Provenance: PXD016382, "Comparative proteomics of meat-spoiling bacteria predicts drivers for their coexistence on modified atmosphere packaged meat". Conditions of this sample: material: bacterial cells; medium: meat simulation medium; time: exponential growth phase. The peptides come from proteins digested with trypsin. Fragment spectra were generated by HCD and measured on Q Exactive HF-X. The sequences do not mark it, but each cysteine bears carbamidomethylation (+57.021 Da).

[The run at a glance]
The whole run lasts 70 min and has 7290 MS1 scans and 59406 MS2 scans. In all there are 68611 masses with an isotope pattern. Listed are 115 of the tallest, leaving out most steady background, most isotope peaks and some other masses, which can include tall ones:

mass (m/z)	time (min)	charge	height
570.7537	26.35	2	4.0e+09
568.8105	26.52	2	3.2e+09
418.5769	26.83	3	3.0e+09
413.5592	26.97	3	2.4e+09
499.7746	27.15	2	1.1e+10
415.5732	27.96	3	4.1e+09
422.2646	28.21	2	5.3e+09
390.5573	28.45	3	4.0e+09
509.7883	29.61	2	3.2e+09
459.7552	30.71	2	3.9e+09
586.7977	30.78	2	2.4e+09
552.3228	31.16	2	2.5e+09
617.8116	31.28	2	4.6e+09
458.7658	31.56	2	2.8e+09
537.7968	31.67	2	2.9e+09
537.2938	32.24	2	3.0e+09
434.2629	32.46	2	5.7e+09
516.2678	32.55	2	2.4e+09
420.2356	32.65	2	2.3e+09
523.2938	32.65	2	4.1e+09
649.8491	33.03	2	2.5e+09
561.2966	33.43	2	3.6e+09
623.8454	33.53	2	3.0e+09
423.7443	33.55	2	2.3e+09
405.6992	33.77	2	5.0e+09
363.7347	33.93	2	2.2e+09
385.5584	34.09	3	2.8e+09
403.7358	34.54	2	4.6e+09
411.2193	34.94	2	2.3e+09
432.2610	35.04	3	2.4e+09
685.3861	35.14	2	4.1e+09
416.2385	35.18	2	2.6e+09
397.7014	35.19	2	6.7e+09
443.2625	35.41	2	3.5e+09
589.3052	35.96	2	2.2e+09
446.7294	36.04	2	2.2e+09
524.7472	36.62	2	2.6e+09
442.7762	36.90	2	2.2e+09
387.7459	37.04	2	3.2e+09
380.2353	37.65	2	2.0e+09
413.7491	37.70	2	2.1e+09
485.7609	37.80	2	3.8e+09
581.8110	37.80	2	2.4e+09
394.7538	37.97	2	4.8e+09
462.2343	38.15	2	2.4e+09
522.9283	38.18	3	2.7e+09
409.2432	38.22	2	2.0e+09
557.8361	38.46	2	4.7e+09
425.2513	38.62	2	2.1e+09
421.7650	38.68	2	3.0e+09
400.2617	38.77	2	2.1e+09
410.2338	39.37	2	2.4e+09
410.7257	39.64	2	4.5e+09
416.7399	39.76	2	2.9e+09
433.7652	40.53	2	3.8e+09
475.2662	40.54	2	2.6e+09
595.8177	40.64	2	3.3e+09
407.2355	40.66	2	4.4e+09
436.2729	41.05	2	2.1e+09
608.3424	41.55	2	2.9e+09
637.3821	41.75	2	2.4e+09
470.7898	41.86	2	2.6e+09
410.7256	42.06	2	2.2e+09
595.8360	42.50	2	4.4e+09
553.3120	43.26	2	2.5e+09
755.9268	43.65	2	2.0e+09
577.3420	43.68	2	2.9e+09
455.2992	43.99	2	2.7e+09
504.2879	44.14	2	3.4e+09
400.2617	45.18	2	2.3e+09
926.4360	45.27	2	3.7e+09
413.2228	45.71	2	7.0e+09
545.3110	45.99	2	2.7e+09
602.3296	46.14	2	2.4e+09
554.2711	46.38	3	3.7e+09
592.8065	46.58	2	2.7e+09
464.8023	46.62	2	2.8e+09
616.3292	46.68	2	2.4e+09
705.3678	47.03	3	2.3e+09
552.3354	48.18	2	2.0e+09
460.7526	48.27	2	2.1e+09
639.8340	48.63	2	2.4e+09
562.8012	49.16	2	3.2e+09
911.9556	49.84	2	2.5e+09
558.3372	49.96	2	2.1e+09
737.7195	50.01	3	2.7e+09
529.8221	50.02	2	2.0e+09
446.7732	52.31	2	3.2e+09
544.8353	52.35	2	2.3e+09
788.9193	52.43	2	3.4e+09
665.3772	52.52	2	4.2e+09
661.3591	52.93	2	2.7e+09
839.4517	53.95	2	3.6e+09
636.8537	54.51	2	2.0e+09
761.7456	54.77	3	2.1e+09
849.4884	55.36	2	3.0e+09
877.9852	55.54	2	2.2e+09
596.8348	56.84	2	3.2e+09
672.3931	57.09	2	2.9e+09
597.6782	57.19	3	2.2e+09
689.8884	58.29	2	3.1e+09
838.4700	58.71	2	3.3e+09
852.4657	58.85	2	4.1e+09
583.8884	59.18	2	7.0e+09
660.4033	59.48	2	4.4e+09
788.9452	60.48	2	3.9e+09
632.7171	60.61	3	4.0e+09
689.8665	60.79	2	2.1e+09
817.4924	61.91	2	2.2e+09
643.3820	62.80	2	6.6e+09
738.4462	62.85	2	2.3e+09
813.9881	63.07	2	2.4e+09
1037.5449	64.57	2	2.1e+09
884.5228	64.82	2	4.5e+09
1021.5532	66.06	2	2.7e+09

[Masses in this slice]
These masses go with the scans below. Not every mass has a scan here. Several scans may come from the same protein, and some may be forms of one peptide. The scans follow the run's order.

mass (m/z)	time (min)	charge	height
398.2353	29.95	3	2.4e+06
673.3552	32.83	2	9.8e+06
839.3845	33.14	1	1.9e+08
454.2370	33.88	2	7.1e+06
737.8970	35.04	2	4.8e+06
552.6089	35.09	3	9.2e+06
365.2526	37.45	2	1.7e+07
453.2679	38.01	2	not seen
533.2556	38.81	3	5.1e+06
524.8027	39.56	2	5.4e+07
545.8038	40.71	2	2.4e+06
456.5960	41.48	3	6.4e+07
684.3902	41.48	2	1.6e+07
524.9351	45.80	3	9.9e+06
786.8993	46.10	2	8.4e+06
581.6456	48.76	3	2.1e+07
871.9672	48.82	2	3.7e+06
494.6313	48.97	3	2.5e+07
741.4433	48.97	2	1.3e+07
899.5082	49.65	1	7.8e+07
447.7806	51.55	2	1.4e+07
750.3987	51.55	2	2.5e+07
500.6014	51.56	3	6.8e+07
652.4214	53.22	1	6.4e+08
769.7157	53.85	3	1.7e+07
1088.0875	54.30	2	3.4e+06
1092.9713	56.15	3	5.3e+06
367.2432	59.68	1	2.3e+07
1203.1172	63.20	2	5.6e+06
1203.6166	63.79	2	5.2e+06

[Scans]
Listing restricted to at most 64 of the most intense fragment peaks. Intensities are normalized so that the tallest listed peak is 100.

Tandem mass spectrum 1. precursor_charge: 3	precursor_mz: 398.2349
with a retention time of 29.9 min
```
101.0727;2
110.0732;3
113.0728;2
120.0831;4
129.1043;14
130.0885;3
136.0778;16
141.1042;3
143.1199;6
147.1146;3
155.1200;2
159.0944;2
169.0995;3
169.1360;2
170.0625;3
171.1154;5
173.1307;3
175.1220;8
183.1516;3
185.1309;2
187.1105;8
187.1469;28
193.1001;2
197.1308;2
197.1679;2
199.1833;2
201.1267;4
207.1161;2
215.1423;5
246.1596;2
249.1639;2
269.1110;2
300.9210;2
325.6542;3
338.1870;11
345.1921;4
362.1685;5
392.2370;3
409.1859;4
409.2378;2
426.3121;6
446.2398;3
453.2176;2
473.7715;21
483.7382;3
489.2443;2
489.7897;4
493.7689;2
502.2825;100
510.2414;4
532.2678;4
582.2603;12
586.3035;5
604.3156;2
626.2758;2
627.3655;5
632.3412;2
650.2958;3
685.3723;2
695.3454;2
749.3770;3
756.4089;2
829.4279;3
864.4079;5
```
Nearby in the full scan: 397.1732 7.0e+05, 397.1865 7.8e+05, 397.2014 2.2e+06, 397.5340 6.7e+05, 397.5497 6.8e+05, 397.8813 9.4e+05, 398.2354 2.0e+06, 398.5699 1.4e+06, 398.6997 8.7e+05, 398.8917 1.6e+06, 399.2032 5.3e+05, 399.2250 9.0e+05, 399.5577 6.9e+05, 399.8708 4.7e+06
Peak labels:
175.1220: y1
426.3121: b4
510.2414: y4
409.1859: y3
325.6542: y6-H2O++
650.2958: y6-H2O
169.1360: b3-H2O++
Putative peptide: KIIAVGTTSM[+15.9949]R
How sure: highly likely

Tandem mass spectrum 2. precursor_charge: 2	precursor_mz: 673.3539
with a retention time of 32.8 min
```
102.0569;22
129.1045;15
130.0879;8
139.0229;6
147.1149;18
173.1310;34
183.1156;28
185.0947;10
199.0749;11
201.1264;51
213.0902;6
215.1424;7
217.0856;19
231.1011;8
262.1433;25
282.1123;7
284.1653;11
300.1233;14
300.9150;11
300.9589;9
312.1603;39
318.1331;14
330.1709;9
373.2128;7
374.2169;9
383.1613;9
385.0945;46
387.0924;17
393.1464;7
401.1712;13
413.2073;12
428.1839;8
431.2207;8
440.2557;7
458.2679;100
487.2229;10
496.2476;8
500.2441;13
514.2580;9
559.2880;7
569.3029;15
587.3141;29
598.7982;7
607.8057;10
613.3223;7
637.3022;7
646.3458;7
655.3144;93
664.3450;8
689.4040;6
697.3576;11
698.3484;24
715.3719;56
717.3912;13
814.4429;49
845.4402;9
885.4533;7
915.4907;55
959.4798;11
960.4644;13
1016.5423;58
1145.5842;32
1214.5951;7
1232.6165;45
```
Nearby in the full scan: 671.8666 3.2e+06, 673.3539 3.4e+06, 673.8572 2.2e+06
Peak labels:
458.2679: y4
1016.5423: y9
715.3719: y6
915.4907: y8
201.1264: b2
814.4429: y7
1232.6165: y11
312.1603: b3-H2O
173.1310: a2
1145.5842: y10
587.3141: y5
183.1156: b2-H2O
262.1433: y2
698.3484: y6-NH3
102.0569: immonium E
217.0856: SE internal
147.1149: y1
129.1045: y1-H2O
569.3029: y5-H2O
318.1331: SET internal
300.1233: SET-H2O internal
413.2073: b4-H2O
697.3576: y6-H2O
199.0749: SE-H2O internal
607.8057: y11-H2O++
330.1709: b3
514.2580: b5-H2O
431.2207: b4
664.3450: precursor-H2O++
231.1011: ET internal
130.0879: y1-NH3
613.3223: b6-H2O
440.2557: y4-H2O
213.0902: ET-H2O internal
Putative peptide: ISETTVQEPVDK
How sure: almost certain

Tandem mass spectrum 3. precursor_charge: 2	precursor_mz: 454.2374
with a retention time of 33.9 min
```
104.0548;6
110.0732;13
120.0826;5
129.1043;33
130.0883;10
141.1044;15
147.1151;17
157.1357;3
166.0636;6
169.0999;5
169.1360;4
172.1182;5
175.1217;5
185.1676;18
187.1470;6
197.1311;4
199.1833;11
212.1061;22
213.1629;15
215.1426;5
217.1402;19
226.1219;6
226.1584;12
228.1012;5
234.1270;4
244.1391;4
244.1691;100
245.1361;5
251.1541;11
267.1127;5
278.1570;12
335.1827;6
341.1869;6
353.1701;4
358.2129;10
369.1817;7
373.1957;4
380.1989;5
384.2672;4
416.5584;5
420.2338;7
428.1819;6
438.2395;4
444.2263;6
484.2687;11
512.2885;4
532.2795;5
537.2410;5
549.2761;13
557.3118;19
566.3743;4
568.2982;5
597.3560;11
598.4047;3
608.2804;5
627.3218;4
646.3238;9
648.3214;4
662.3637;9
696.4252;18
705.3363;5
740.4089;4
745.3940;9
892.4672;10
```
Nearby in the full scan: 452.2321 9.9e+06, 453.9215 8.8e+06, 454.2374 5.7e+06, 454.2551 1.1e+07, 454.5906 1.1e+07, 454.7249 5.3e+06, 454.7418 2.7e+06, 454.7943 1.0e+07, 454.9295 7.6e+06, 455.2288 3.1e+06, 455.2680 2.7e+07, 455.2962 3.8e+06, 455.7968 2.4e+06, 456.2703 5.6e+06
Peak labels:
129.1043: y1-H2O
147.1151: y1
549.2761: y5
278.1570: y2
130.0883: y1-NH3
662.3637: y6
420.2338: y4
341.1869: b4-H2O
104.0548: immonium M
228.1012: b3-H2O
Putative peptide: GSTLEAAMK
How sure: almost certain
Likely co-fragmented peptide: IIDKFVNGEQAK (3+), giving y5 532.2795, y6 646.3238, y7 745.3940, y8 892.4672

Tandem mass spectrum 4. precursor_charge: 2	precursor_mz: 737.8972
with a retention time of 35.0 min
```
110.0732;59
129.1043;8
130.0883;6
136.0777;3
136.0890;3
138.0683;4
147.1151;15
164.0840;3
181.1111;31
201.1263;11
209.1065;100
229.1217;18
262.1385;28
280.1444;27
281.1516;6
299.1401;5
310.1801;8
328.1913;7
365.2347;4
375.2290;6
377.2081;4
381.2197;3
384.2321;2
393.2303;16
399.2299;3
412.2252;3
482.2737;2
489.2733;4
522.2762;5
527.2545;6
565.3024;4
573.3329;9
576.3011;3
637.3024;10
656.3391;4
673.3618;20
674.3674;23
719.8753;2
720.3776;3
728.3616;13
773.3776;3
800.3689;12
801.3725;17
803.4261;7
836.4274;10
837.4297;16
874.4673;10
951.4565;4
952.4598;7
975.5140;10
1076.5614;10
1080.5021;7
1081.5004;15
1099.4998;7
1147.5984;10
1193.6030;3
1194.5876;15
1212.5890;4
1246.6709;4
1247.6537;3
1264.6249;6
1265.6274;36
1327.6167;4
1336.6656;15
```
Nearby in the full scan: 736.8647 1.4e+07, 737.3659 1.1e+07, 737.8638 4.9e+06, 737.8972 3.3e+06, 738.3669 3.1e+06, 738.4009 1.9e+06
Peak labels:
229.1217: b2
147.1151: y1
201.1263: a2
975.5140: y9
1076.5614: y10
874.4673: y8
1147.5984: y11
573.3329: y5
129.1043: y1-H2O
310.1801: b3-H2O
328.1913: b3
803.4261: y7
130.0883: y1-NH3
1246.6709: y12
377.2081: y3
565.3024: y11-H2O++
399.2299: b4
381.2197: b4-H2O
Putative peptide: EVVATTAETPVTEK
How sure: almost certain
Likely co-fragmented peptide: HAAIEDYPSNIDK (2+), giving b2 209.1065, b3 280.1444, y3 375.2290, b4 393.2303, y4 489.2733, b5 522.2762, b6 637.3024, y6 673.3618, b7 800.3689, y7 836.4274, y8 951.4565, y9 1080.5021, y11 1264.6249

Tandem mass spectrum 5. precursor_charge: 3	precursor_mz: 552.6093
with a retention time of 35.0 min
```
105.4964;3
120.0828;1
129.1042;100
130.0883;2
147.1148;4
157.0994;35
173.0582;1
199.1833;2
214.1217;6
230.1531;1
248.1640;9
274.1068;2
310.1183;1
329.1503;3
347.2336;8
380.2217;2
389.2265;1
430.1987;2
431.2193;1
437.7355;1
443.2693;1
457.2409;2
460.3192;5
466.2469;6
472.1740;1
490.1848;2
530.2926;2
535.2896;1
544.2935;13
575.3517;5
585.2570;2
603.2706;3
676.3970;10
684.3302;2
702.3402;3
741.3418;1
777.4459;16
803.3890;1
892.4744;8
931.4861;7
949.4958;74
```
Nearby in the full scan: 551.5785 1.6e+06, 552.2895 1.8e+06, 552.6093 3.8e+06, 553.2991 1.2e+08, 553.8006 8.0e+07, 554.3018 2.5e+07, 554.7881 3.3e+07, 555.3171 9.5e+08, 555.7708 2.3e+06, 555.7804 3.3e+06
Peak labels:
147.1148: y1
199.1833: a2
530.2926: y5
130.0883: y1-NH3
443.2693: y4
Putative peptide: IIDGHVEMCASPAQK
How sure: about even

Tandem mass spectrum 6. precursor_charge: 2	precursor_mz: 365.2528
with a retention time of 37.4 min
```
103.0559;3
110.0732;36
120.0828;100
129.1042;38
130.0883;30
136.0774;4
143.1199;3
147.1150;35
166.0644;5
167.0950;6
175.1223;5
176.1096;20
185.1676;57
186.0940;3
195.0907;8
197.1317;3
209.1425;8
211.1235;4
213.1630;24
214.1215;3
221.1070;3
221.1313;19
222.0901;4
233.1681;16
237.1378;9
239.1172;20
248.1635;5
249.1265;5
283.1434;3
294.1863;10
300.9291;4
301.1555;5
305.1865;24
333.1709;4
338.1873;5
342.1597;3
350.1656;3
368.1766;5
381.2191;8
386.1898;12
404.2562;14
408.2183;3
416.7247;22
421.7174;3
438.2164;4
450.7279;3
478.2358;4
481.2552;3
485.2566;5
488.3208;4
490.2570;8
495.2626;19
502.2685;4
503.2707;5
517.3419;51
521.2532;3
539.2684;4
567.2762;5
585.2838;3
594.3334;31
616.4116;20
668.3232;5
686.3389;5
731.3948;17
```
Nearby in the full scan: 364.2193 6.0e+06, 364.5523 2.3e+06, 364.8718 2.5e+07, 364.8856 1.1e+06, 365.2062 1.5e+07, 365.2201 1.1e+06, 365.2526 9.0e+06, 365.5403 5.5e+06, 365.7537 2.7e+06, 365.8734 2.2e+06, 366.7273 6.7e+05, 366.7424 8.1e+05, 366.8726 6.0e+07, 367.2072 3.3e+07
Peak labels:
185.1676: a2
517.3419: y5
129.1042: y1-H2O
147.1150: y1
130.0883: y1-NH3
305.1865: y3
213.1630: b2
616.4116: y6
404.2562: y4
248.1635: y2
Putative peptide: IVLVGTK
How sure: almost certain
Likely co-fragmented peptide: LFTHVNSFK (3+), giving y2 294.1863, y3 381.2191, y4 495.2626, y5 594.3334, y6 731.3948

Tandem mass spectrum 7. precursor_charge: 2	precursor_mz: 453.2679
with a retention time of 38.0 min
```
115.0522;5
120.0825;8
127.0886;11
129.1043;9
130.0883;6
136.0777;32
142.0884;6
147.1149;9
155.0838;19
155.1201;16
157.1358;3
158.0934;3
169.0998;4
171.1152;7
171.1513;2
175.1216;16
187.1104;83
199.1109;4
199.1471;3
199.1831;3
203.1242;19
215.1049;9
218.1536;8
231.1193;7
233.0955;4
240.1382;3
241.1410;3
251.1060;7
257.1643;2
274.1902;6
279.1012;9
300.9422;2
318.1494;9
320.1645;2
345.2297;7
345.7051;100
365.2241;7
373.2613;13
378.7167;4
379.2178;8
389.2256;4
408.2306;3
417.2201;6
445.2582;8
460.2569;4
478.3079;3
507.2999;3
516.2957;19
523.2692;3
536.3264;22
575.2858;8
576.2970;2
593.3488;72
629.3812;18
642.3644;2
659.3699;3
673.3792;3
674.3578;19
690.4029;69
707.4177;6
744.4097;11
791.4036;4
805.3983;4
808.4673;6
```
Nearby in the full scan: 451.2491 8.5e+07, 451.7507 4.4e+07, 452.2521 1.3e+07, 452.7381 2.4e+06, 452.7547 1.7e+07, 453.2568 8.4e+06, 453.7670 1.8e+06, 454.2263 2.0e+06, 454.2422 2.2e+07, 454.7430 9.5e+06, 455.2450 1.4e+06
Peak labels:
147.1149: y1
129.1043: y1-H2O
120.0825: immonium F
171.1152: a2
808.4673: y7
130.0883: y1-NH3
707.4177: y6
199.1109: b2
507.2999: y4
408.2306: y3
Putative peptide: PTTVVNFK
How sure: more likely than not

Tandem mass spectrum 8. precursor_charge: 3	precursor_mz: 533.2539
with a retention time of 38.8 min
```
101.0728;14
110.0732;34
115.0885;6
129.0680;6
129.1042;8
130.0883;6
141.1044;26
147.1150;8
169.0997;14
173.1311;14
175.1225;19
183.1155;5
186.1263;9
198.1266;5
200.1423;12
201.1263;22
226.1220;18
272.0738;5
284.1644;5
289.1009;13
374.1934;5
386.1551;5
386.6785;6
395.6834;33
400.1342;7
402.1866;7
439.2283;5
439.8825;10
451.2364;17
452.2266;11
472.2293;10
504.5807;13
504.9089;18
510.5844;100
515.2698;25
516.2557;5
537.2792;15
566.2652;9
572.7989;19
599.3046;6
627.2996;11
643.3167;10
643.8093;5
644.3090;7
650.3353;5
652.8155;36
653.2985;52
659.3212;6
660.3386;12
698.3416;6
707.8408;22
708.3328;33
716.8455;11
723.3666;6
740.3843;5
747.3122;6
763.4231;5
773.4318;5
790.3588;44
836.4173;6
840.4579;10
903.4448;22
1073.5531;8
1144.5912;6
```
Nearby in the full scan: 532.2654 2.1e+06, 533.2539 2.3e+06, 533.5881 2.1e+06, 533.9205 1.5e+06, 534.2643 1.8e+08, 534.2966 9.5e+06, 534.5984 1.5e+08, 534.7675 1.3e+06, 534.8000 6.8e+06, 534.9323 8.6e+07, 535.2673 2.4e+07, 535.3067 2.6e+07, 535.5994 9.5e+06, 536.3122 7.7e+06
Peak labels: nothing assigned
Putative peptide: no peptide assigned

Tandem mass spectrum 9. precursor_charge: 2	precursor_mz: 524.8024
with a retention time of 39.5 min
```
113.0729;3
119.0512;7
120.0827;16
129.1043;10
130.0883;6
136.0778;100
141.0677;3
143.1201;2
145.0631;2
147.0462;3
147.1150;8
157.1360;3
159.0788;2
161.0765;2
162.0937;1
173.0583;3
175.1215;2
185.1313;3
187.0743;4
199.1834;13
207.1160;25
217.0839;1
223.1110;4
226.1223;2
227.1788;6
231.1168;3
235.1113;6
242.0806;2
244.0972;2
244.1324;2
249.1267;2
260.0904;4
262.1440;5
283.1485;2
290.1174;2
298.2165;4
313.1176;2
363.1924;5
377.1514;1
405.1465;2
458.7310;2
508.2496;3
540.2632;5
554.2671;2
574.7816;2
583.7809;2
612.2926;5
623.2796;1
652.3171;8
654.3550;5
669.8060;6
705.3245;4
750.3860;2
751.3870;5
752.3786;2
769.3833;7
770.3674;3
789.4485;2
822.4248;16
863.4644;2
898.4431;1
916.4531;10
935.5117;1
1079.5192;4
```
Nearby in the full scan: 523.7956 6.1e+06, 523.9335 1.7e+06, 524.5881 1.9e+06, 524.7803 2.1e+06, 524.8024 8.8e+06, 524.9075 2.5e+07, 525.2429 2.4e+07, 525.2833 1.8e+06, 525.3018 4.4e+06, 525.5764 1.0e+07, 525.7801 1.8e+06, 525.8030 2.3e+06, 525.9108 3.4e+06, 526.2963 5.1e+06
Peak labels:
822.4248: y8
199.1834: a2
652.3171: y6
227.1788: b2
751.3870: y7
298.2165: b3
175.1215: y1
935.5117: y9
Putative peptide: IIAVGTTSMR
How sure: more likely than not

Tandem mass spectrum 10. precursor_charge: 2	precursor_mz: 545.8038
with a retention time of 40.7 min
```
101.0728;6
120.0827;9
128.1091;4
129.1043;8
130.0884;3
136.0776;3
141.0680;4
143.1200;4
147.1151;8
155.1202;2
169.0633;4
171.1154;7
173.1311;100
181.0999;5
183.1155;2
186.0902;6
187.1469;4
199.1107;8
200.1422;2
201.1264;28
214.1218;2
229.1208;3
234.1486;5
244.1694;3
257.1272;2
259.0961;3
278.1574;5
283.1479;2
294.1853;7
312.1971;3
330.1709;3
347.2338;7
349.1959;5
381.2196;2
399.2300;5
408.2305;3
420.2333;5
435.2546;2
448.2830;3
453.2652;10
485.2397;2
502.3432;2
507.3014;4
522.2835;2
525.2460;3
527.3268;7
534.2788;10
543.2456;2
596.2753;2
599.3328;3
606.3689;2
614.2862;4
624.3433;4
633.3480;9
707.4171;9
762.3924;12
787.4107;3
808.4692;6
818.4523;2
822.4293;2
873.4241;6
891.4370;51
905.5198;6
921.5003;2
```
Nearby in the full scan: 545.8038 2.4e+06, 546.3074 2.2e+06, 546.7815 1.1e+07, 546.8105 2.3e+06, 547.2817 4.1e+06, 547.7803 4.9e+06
Peak labels:
453.2652: y8++
120.0827: immonium F
707.4171: y6
129.1043: y1-H2O
147.1151: y1
294.1853: y2
186.0902: b2
905.5198: y8
808.4692: y7
169.0633: b2-NH3
507.3014: y4
130.0884: y1-NH3
408.2305: y3
606.3689: y5
283.1479: b3
485.2397: b5
Putative peptide: ANPTTVVNFK
How sure: highly likely

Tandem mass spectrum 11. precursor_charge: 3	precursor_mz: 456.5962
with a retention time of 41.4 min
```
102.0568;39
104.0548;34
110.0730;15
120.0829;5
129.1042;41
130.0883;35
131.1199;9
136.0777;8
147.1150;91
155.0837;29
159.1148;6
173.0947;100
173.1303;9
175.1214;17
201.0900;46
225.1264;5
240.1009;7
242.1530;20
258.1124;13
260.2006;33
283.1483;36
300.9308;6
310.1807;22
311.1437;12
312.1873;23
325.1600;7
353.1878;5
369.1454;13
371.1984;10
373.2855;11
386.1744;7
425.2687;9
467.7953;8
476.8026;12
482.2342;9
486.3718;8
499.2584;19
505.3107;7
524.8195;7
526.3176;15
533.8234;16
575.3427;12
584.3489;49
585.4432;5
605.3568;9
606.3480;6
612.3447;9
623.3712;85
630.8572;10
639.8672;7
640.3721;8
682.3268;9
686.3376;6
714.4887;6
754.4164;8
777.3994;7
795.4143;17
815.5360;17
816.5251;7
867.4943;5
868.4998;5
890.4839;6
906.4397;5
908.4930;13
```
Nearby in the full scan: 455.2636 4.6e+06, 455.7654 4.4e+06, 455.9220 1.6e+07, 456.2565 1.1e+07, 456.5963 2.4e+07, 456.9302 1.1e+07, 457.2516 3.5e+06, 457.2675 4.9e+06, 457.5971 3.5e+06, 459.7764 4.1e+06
Peak labels:
173.0947: a2
147.1150: y1
584.3489: y11++
201.0900: b2
129.1042: y1-H2O
102.0568: immonium E
130.0883: y1-NH3
260.2006: y2
815.5360: y7
533.8234: y10++
110.0730: immonium H
476.8026: y8++
575.3427: y11-H2O++
373.2855: y3
486.3718: y4
467.7953: y8-H2O++
640.3721: y12-H2O++ iso1
505.3107: y9++
639.8672: y12-H2O++
524.8195: y10-H2O++
714.4887: y6
585.4432: y5
Putative peptide: AETGGHTEVLLLK
How sure: almost certain
Likely co-fragmented peptide: IQEQLMPTIHR (3+), giving y1 175.1214, b2 242.1530, b3 371.1984, y3 425.2687, b4 499.2584, y4 526.3176, b5 612.3447, y5 623.3712, y6 754.4164, y7 867.4943

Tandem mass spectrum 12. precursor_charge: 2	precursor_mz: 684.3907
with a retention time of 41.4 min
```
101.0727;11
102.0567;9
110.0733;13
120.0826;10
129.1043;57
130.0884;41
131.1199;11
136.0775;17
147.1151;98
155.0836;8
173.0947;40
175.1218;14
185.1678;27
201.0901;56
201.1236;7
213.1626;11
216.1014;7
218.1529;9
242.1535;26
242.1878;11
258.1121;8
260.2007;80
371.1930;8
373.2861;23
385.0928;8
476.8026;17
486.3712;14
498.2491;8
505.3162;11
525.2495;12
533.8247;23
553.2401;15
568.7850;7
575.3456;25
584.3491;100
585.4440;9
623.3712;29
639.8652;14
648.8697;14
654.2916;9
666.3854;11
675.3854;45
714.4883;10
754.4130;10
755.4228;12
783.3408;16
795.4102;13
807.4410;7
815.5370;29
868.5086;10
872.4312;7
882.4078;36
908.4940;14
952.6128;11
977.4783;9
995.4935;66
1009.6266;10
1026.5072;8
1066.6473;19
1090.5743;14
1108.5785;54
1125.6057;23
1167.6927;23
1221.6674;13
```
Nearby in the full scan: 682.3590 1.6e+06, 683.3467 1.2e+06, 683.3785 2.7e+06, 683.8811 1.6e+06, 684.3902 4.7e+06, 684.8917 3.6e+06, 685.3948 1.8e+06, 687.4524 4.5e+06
Same neutral mass as scan 11, in a different charge state and at about the same time. Shared peaks include scan 11's y4, y5, y6, y7, y8++, y9++, y10++ and y11++.
Peak labels:
584.3491: y11++
147.1151: y1
260.2007: y2
995.4935: b10
129.1043: y1-H2O
201.0901: b2
1108.5785: b11
675.3854: precursor-H2O++
130.0884: y1-NH3
173.0947: a2
882.4078: b9
815.5370: y7
185.1678: VL-CO internal
575.3456: y11-H2O++
533.8247: y10++
373.2861: y3
1167.6927: y11
1066.6473: y10
476.8026: y8++
783.3408: b8
553.2401: b6
648.8697: y12++
639.8652: y12-H2O++
1090.5743: b11-H2O
486.3712: y4
1221.6674: b12
110.0733: immonium H
525.2495: a6
213.1626: VL internal
242.1878: y2-H2O
505.3162: y9++
1009.6266: y9
714.4883: y6
654.2916: b7
102.0567: immonium E
977.4783: b10-H2O
585.4440: y5
498.2491: b10++
216.1014: TGG internal
Putative peptide: AETGGHTEVLLLK
How sure: almost certain

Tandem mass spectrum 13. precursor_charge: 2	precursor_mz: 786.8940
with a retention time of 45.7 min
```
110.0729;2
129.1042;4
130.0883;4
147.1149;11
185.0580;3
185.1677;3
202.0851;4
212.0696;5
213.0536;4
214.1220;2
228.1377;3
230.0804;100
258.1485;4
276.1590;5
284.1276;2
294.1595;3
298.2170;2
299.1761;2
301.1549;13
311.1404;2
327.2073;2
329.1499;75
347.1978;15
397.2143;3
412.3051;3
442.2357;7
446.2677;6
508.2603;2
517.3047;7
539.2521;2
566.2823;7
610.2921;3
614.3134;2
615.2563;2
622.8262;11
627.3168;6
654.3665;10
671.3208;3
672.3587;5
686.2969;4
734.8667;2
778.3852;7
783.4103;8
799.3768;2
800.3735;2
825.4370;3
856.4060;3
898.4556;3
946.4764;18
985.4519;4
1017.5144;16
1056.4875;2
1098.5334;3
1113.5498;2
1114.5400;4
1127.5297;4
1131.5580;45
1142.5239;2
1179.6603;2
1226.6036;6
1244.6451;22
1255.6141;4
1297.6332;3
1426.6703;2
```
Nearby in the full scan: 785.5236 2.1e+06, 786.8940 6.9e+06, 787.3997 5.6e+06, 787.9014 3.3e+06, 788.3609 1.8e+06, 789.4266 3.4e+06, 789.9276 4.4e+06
Peak labels:
230.0804: b2
329.1499: b3
1131.5580: y10
1244.6451: y11
946.4764: y8
1017.5144: y9
347.1978: y3
301.1549: a3
147.1149: y1
622.8262: y11++
654.3665: y6
783.4103: y7
442.2357: b4
778.3852: precursor-NH3++
566.2823: y10++
517.3047: y5
627.3168: b6
446.2677: y4
1226.6036: b11
276.1590: y2
672.3587: y12++
212.0696: b2-H2O
1114.5400: y10-NH3
129.1042: y1-H2O
1127.5297: b10
258.1485: y2-H2O
130.0883: y1-NH3
213.0536: b2-NH3
202.0851: a2
228.1377: IN internal
610.2921: b6-NH3
1297.6332: b12
311.1404: b3-H2O
539.2521: b5-NH3
327.2073: NVI internal
1113.5498: y10-H2O
1426.6703: b13
1056.4875: b9
110.0729: immonium H
214.1220: NV internal
614.3134: y11-NH3++
299.1761: INA internal
Putative peptide: DNVINAYEHAVAEK
How sure: highly likely

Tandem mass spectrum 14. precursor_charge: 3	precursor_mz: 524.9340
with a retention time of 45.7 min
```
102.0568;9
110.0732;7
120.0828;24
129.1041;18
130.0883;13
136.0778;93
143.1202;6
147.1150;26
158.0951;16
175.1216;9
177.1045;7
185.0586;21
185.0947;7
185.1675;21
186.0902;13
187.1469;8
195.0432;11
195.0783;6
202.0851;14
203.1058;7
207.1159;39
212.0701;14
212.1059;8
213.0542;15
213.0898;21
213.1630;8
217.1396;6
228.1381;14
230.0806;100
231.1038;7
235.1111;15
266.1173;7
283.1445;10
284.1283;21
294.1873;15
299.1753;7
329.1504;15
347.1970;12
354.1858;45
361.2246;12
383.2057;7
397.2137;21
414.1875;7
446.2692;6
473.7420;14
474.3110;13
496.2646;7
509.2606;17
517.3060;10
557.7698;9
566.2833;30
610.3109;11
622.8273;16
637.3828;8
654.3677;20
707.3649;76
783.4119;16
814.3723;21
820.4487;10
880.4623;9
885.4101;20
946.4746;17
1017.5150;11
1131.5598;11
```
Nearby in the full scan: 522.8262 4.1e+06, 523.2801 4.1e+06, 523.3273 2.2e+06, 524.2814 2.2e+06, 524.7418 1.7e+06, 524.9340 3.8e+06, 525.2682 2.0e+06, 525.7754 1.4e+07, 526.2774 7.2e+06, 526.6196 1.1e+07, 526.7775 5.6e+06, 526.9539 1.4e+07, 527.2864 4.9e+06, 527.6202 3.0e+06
The same neutral mass as scan 13, at another charge and at about the same time. Recurring here: scan 13's y5, y6, y7, y8, y9, y10, y10++ and y11++.
Peak labels:
230.0806: b2
136.0778: immonium Y
207.1159: AY-CO internal
566.2833: y10++
147.1150: y1
185.1675: VI-CO internal
654.3677: y6
129.1041: y1-H2O
509.2606: y9++
946.4746: y8
622.8273: y11++
158.0951: NA-CO internal
783.4119: y7
213.0542: b2-NH3
329.1504: b3
235.1111: AY internal
202.0851: a2
473.7420: y8++
228.1381: IN internal
212.0701: b2-H2O
130.0883: y1-NH3
186.0902: NA internal
347.1970: y3
1017.5150: y9
1131.5598: y10
517.3060: y5
557.7698: y10-NH3++
102.0568: immonium E
213.1630: VI internal
383.2057: y7-H2O++
110.0732: immonium H
299.1753: INA internal
446.2692: y4
Putative peptide: DNVINAYEHAVAEK
How sure: almost certain
Likely co-fragmented peptide: ETLPNAMFK (2+), giving y2 294.1873, y4 496.2646, y5 610.3109, y6 707.3649, y7 820.4487

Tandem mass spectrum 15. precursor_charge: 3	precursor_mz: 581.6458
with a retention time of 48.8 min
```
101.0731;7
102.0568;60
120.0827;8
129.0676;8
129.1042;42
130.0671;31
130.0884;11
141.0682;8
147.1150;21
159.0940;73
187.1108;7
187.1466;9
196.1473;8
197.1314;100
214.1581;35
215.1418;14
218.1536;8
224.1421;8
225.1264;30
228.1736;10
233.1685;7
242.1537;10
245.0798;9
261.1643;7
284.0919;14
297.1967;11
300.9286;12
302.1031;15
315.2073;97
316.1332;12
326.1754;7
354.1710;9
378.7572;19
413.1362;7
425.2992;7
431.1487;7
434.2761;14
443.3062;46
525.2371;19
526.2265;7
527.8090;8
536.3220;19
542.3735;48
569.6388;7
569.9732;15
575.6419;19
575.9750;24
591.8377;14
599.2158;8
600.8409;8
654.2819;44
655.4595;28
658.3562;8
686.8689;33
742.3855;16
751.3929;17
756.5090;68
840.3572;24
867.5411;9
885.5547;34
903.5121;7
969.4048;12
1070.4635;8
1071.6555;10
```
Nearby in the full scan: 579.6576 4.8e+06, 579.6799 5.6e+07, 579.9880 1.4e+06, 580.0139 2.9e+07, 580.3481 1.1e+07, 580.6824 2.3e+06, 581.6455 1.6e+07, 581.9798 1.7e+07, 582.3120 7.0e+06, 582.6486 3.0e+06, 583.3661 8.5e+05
Peak labels:
197.1314: TL-H2O internal
315.2073: y3
159.0940: immonium W
756.5090: y7
102.0568: immonium E
542.3735: y5
443.3062: y4
654.2819: b6-H2O
129.1042: y1-H2O
214.1581: a2
885.5547: y8
686.8689: y12++
225.1264: b2-NH3
655.4595: y6
840.3572: b7-H2O
575.9750: precursor-NH3+++
147.1150: y1
536.3220: y9++
575.6419: precursor-H2O+++
525.2371: b5-H2O
378.7572: y7++
751.3929: y13++
742.3855: y13-H2O++
302.1031: EGD internal
284.0919: EGD-H2O internal
434.2761: y8-H2O++
215.1418: TL internal
591.8377: y10-H2O++
969.4048: b8-H2O
316.1332: EW internal
130.0884: y1-NH3
297.1967: y3-H2O
228.1736: VK internal
242.1537: b2
867.5411: y8-H2O
245.0798: DE internal
354.1710: b3-NH3
187.1466: TL-CO internal
658.3562: y11++
600.8409: y10++
1070.4635: b9-H2O
218.1536: y2
224.1421: b2-H2O
527.8090: y9-NH3++
526.2265: b5-NH3
101.0731: a1
431.1487: EGDE internal
Putative peptide: QLEGDEWETLVKPAK
How sure: almost certain

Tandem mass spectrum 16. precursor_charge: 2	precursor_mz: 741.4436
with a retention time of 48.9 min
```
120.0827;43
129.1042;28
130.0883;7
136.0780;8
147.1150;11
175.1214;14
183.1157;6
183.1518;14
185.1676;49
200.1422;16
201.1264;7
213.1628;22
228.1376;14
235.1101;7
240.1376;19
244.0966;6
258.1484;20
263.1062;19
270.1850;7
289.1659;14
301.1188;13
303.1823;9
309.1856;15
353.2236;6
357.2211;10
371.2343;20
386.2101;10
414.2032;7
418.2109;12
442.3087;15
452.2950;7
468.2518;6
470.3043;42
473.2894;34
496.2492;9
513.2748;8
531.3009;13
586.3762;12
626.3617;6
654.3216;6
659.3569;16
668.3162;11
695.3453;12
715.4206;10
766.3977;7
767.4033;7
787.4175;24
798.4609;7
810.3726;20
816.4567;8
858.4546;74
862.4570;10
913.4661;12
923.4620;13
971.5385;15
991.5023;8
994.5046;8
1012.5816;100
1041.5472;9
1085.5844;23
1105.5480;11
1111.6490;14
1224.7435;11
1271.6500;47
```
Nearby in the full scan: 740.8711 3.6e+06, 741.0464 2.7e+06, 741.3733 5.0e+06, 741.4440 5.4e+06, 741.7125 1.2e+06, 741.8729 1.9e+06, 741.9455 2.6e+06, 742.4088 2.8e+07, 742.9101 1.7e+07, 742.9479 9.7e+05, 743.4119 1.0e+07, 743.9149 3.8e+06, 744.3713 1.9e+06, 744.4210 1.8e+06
Peak labels:
1012.5816: y10
470.3043: b4
129.1042: y1-H2O
258.1484: b2
371.2343: b3
240.1376: b2-H2O
442.3087: a4
1111.6490: y11
147.1150: y1
1224.7435: y12
816.4567: y8
452.2950: b4-H2O
130.0883: y1-NH3
353.2236: b3-H2O
Putative peptide: KEIVPVGEVGDLVK
How sure: highly likely
Likely co-fragmented peptide: LVGENIAQQLENR (2+), giving y1 175.1214, b2 213.1628, b3 270.1850, y2 289.1659, y3 418.2109, b5 513.2748, b6 626.3617, y5 659.3569, y6 787.4175, y7 858.4546, y8 971.5385, y9 1085.5844, y11 1271.6500

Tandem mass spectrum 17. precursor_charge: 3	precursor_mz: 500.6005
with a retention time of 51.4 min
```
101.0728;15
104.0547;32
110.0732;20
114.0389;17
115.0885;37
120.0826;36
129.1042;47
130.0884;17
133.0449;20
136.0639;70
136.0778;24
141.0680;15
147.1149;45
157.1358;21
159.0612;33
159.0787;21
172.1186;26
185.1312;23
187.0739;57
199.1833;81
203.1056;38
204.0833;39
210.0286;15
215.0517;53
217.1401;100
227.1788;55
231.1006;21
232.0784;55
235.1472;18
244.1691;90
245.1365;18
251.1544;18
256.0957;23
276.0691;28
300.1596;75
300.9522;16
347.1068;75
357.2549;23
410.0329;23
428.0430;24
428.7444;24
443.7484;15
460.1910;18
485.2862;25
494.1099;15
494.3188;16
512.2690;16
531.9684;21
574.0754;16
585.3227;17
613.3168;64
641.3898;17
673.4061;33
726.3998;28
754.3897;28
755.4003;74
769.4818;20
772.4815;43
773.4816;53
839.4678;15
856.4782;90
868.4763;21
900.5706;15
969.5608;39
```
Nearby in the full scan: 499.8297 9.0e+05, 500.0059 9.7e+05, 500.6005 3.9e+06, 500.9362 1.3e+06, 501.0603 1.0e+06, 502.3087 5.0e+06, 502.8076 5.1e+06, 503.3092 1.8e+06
Peak labels:
244.1691: y2
856.4782: y7
300.1596: DAL internal
347.1068: b3
232.0784: b2
129.1042: y1-H2O
147.1149: y1
969.5608: y8
204.0833: a2
120.0826: immonium F
485.2862: y8++
428.7444: y7++
357.2549: y3
133.0449: immonium C(cam)
110.0732: immonium H
460.1910: CDAL internal
641.3898: y5
130.0884: y1-NH3
494.3188: y4
512.2690: NFHL internal
Putative peptide: ACDALITNFHLPK
How sure: almost certain

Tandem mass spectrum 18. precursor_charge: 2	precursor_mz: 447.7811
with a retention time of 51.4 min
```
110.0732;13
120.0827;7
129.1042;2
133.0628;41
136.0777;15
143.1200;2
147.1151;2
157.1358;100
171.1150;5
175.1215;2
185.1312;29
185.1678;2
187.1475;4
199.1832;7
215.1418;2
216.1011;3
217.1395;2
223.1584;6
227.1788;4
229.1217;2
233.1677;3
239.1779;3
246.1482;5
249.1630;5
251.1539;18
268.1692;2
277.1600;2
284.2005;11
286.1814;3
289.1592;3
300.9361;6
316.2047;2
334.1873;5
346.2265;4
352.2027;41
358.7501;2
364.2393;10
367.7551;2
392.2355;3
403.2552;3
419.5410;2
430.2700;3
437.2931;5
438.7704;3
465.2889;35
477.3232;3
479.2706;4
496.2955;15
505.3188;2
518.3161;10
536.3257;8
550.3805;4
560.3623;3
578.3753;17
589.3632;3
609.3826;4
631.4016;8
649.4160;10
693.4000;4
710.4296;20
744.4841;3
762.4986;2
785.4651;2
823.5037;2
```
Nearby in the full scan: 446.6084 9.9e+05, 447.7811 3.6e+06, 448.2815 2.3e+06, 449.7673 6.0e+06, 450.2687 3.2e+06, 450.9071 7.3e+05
Peak labels:
157.1358: a2
352.2027: TIH internal
133.0628: y1
465.2889: LTIH internal
185.1312: b2
710.4296: y6
251.1539: IH internal
496.2955: y4
110.0732: immonium H
364.2393: IHI internal
649.4160: b6
518.3161: b5-H2O
536.3257: b5
631.4016: b6-H2O
199.1832: IL-CO internal
223.1584: IH-CO internal
246.1482: y2
227.1788: IL internal
693.4000: y6-NH3
609.3826: y5
479.2706: y4-NH3
187.1475: LT-CO internal
744.4841: b7-H2O
286.1814: b3
477.3232: IHIL internal
438.7704: precursor-H2O++
403.2552: y7-H2O++
229.1217: y2-NH3
316.2047: b6-H2O++
762.4986: b7
215.1418: LT internal
268.1692: b3-H2O
Putative peptide: ALTIHILN
How sure: almost certain

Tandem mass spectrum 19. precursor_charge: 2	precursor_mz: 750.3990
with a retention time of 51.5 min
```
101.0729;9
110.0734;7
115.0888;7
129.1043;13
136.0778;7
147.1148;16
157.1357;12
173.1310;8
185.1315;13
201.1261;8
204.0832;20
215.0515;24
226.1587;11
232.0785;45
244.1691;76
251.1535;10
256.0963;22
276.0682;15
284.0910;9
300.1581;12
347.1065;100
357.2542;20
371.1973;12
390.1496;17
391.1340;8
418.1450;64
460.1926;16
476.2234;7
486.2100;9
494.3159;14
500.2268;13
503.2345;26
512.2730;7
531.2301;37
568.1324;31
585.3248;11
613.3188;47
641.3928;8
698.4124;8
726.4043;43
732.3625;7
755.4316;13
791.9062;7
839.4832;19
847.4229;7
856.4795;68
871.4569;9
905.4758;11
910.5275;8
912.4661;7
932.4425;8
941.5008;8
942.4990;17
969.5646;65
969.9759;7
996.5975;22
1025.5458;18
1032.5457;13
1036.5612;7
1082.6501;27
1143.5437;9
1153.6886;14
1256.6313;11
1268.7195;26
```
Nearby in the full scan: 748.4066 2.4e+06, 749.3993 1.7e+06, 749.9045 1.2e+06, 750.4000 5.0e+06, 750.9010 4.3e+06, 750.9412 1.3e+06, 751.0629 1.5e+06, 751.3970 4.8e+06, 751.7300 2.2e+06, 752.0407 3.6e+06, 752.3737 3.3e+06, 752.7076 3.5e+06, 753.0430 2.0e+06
Same neutral mass as scan 17, at another charge and at about the same time. Shared peaks include that scan's b2, b3, y1, y2, y3, y4, y7 and y8.
Peak labels:
347.1065: b3
244.1691: y2
856.4795: y7
969.5646: y8
418.1450: b4
232.0785: b2
531.2301: b5
1082.6501: y9
1268.7195: y11
503.2345: a5
204.0832: a2
357.2542: y3
390.1496: a4
460.1926: CDAL internal
147.1148: y1
276.0682: CD internal
494.3159: y4
1153.6886: y10
755.4316: y6
129.1043: y1-H2O
185.1315: AL internal
157.1357: AL-CO internal
300.1581: DAL internal
1256.6313: b11
226.1587: y2-H2O
251.1535: HL internal
1143.5437: b10
110.0734: immonium H
Putative peptide: ACDALITNFHLPK
How sure: almost certain

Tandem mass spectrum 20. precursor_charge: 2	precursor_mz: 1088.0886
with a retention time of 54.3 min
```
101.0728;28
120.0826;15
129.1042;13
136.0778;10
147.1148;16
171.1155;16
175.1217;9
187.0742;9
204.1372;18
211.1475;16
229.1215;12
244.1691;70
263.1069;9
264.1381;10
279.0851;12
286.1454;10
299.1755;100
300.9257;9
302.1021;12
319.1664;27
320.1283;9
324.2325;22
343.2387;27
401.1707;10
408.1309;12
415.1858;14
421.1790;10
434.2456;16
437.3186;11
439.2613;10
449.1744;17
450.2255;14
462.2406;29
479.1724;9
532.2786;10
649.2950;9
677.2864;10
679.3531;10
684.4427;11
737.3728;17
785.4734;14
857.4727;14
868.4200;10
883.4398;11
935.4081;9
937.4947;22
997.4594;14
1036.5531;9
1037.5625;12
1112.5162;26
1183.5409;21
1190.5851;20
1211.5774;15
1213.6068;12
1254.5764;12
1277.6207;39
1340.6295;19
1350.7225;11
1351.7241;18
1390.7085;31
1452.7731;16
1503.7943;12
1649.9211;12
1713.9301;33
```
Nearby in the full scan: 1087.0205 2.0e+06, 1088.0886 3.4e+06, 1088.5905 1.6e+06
Peak labels:
299.1755: b3
244.1691: y2
1277.6207: y12
1713.9301: y16
1390.7085: y13
462.2406: b4
101.0728: immonium Q
343.2387: y3
324.2325: PII internal
1190.5851: y11
434.2456: a4
171.1155: b2
147.1148: y1
785.4734: b7
857.4727: y16++
129.1042: y1-H2O
1503.7943: y14
437.3186: PIIL internal
136.0778: immonium Y
Putative peptide: VAQYPIILSGDM[+15.9949]NTEAIVPK
How sure: almost certain
Likely co-fragmented peptide: M[+15.9949]MEANETGGSIVSLSSLGSMR (2+), giving y1 175.1217, b2 279.0851, b3 408.1309, b4 479.1724, y7 737.3728, y9 937.4947, y10 1036.5531, y14 1350.7225

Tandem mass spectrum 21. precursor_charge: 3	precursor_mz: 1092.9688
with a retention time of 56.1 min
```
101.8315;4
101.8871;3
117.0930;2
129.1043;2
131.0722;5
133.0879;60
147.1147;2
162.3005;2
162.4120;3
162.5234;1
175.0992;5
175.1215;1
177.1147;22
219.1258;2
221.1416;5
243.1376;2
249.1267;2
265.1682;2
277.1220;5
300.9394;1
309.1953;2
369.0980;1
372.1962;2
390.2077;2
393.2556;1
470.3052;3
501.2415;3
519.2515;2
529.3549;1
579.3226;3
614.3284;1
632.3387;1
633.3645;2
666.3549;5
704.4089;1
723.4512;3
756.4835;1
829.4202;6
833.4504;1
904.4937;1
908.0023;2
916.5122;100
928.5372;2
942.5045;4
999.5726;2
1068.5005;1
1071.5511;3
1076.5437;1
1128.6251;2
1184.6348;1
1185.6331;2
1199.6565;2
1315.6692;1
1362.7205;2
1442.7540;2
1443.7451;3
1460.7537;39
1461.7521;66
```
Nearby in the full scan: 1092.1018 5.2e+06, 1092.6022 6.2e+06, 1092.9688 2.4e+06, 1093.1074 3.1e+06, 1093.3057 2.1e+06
Peak labels: nothing assigned
Putative peptide: unidentified

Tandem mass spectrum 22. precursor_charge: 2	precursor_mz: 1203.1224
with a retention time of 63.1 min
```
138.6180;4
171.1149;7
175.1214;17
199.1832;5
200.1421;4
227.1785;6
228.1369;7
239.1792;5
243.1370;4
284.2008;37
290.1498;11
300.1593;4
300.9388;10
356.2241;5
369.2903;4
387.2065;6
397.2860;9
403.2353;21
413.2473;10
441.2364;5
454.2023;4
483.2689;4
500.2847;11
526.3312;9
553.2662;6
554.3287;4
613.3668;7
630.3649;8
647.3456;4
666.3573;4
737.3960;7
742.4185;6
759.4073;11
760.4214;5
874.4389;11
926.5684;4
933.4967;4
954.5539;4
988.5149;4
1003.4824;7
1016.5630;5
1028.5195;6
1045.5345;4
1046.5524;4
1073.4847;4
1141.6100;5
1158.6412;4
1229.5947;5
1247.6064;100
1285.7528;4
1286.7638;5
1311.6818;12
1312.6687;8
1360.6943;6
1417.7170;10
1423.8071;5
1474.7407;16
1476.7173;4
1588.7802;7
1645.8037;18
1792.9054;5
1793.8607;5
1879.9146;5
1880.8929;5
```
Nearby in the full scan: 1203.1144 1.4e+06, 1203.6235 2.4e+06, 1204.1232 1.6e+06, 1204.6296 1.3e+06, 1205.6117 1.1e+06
Peak labels:
1247.6064: y10
284.2008: b3
403.2353: y3
1645.8037: y15
175.1214: y1
1474.7407: y13
290.1498: y2
874.4389: y7
759.4073: y6
1417.7170: y12
397.2860: b4
526.3312: b5
630.3649: y5
1588.7802: y14
1003.4824: y8
171.1149: b2
613.3668: b6
228.1369: NI internal
742.4185: b7-H2O
227.1785: II internal
1028.5195: b11-NH3
1360.6943: y11
1141.6100: b12-NH3
1229.5947: y10-H2O
1879.9146: y17
199.1832: II-CO internal
356.2241: IIE internal
1158.6412: b12
243.1370: IE internal
988.5149: b10
369.2903: a4
200.1421: NI-CO internal
Putative peptide: GIIIESFGNGGLPFEDENILDR
How sure: almost certain

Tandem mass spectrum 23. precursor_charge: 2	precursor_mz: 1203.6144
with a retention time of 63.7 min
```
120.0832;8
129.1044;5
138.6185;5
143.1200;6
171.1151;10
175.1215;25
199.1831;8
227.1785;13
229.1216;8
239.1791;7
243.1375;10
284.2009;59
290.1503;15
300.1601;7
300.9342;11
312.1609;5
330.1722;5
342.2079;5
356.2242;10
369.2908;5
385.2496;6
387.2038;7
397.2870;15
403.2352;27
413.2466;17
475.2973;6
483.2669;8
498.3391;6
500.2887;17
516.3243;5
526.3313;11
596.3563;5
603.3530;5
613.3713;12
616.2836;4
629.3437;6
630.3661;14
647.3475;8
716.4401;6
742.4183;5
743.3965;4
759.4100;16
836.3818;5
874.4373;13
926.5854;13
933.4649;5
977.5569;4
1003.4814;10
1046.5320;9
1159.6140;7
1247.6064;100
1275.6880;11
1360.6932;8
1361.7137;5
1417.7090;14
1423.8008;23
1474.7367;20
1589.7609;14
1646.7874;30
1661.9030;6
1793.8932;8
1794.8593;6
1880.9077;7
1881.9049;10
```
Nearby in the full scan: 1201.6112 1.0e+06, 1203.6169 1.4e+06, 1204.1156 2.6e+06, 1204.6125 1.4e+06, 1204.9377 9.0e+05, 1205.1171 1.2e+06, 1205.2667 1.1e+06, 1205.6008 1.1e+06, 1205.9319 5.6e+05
Relative to scan 22, this peptide measures about 0.98 Da heavier. Shared peaks include scan 22's y5, y6, y7, y8, y10, y11, y12 and y13. Shifted by that mass: that scan's b12 to 1159.6140, y14 to 1589.7609, y15 to 1646.7874, y17 to 1880.9077.
Peak labels:
1247.6064: y10
284.2009: b3
1646.7874: y15
403.2352: y3
175.1215: y1
1474.7367: y13
759.4100: y6
290.1503: y2
397.2870: b4
1589.7609: y14
630.3661: y5
1417.7090: y12
227.1785: II internal
874.4373: y7
526.3313: b5
1003.4814: y8
1881.9049: y17 iso1
243.1375: IE internal
356.2242: IIE internal
171.1151: b2
1046.5320: b11
229.1216: LD internal
1360.6932: y11
199.1831: II-CO internal
120.0832: immonium F
1159.6140: b12
1880.9077: y17
143.1200: a2
498.3391: a5
516.3243: y4
342.2079: ILD internal
330.1722: IES internal
742.4183: b7-H2O
369.2908: a4
312.1609: IES-H2O internal
Putative peptide: GIIIESFGN[+0.9840]GGLPFEDENILDR
How sure: almost certain

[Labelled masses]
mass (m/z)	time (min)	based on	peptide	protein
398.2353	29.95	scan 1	KIIAVGTTSM[+15.9949]R	queA
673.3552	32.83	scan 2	ISETTVQEPVDK	G5 domain-containing protein (A0A1D2KGJ2)
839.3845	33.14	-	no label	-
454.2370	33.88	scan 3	GSTLEAAMK	G5 domain-containing protein (A0A1D2KGJ2)
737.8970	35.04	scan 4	EVVATTAETPVTEK	G5 domain-containing protein (A0A1D2KGJ2)
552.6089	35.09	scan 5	IIDGHVEMCASPAQK (uncertain)	ansA, if the peptide is right
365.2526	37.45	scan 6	IVLVGTK	G5 domain-containing protein (A0A1D2KGJ2)
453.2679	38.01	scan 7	PTTVVNFK (uncertain)	DUF2187 domain-containing protein (A0A1D2K490), if the peptide is right
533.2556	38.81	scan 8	no label	-
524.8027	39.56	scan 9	IIAVGTTSMR (uncertain)	queA, if the peptide is right
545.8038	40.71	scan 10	ANPTTVVNFK	DUF2187 domain-containing protein (A0A1D2K490)
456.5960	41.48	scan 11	AETGGHTEVLLLK	queA
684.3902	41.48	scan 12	AETGGHTEVLLLK	queA
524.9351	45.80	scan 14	DNVINAYEHAVAEK	queA
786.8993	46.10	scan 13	DNVINAYEHAVAEK	queA
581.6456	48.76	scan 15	QLEGDEWETLVKPAK	queA
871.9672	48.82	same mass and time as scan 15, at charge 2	QLEGDEWETLVKPAK	queA
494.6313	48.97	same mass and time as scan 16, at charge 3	KEIVPVGEVGDLVK	DUF2187 domain-containing protein (A0A1D2K490)
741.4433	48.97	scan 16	KEIVPVGEVGDLVK	DUF2187 domain-containing protein (A0A1D2K490)
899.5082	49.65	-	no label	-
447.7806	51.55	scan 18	ALTIHILN	G5 domain-containing protein (A0A1D2KGJ2)
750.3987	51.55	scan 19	ACDALITNFHLPK	queA
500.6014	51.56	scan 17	ACDALITNFHLPK	queA
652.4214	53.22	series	likely a PEG-type polymer or detergent, one of a series 44.026 Da apart in neutral mass	-
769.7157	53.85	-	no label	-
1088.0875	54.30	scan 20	VAQYPIILSGDM[+15.9949]NTEAIVPK	ansA
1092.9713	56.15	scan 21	no label	-
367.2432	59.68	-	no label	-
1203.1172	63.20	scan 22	GIIIESFGNGGLPFEDENILDR	ansA
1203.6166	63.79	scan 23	GIIIESFGN[+0.9840]GGLPFEDENILDR	ansA

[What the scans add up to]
- Scans 1, 11, 12, 13, 14, 15, 17 and 19: 5 peptides of S-adenosylmethionine:tRNA ribosyltransferase-isomerase (queA, A0A1D2KIQ1). These scans cover residues 73-100, 248-258, 290-302 and 316-329 of its 343 residues. Scan 9 may belong here too.
- Scans 2, 3, 4, 6 and 18: 5 peptides of G5 domain-containing protein (CNY62_06125, A0A1D2KGJ2). These scans cover residues 81-89, 176-194, 203-216 and 318-325 of its 325 residues.
- Scans 10 and 16: 2 peptides of DUF2187 domain-containing protein (BTBSAS_40124, A0A1D2K490). These scans cover residues 5-18 and 54-63 of its 70 residues. Scan 7 may belong here too.
- Scans 20, 22 and 23: 2 peptides of asparaginase (ansA, A0A1D2KG74). These scans cover residues 231-252 and 285-304 of its 340 residues. Scan 5 may belong here too.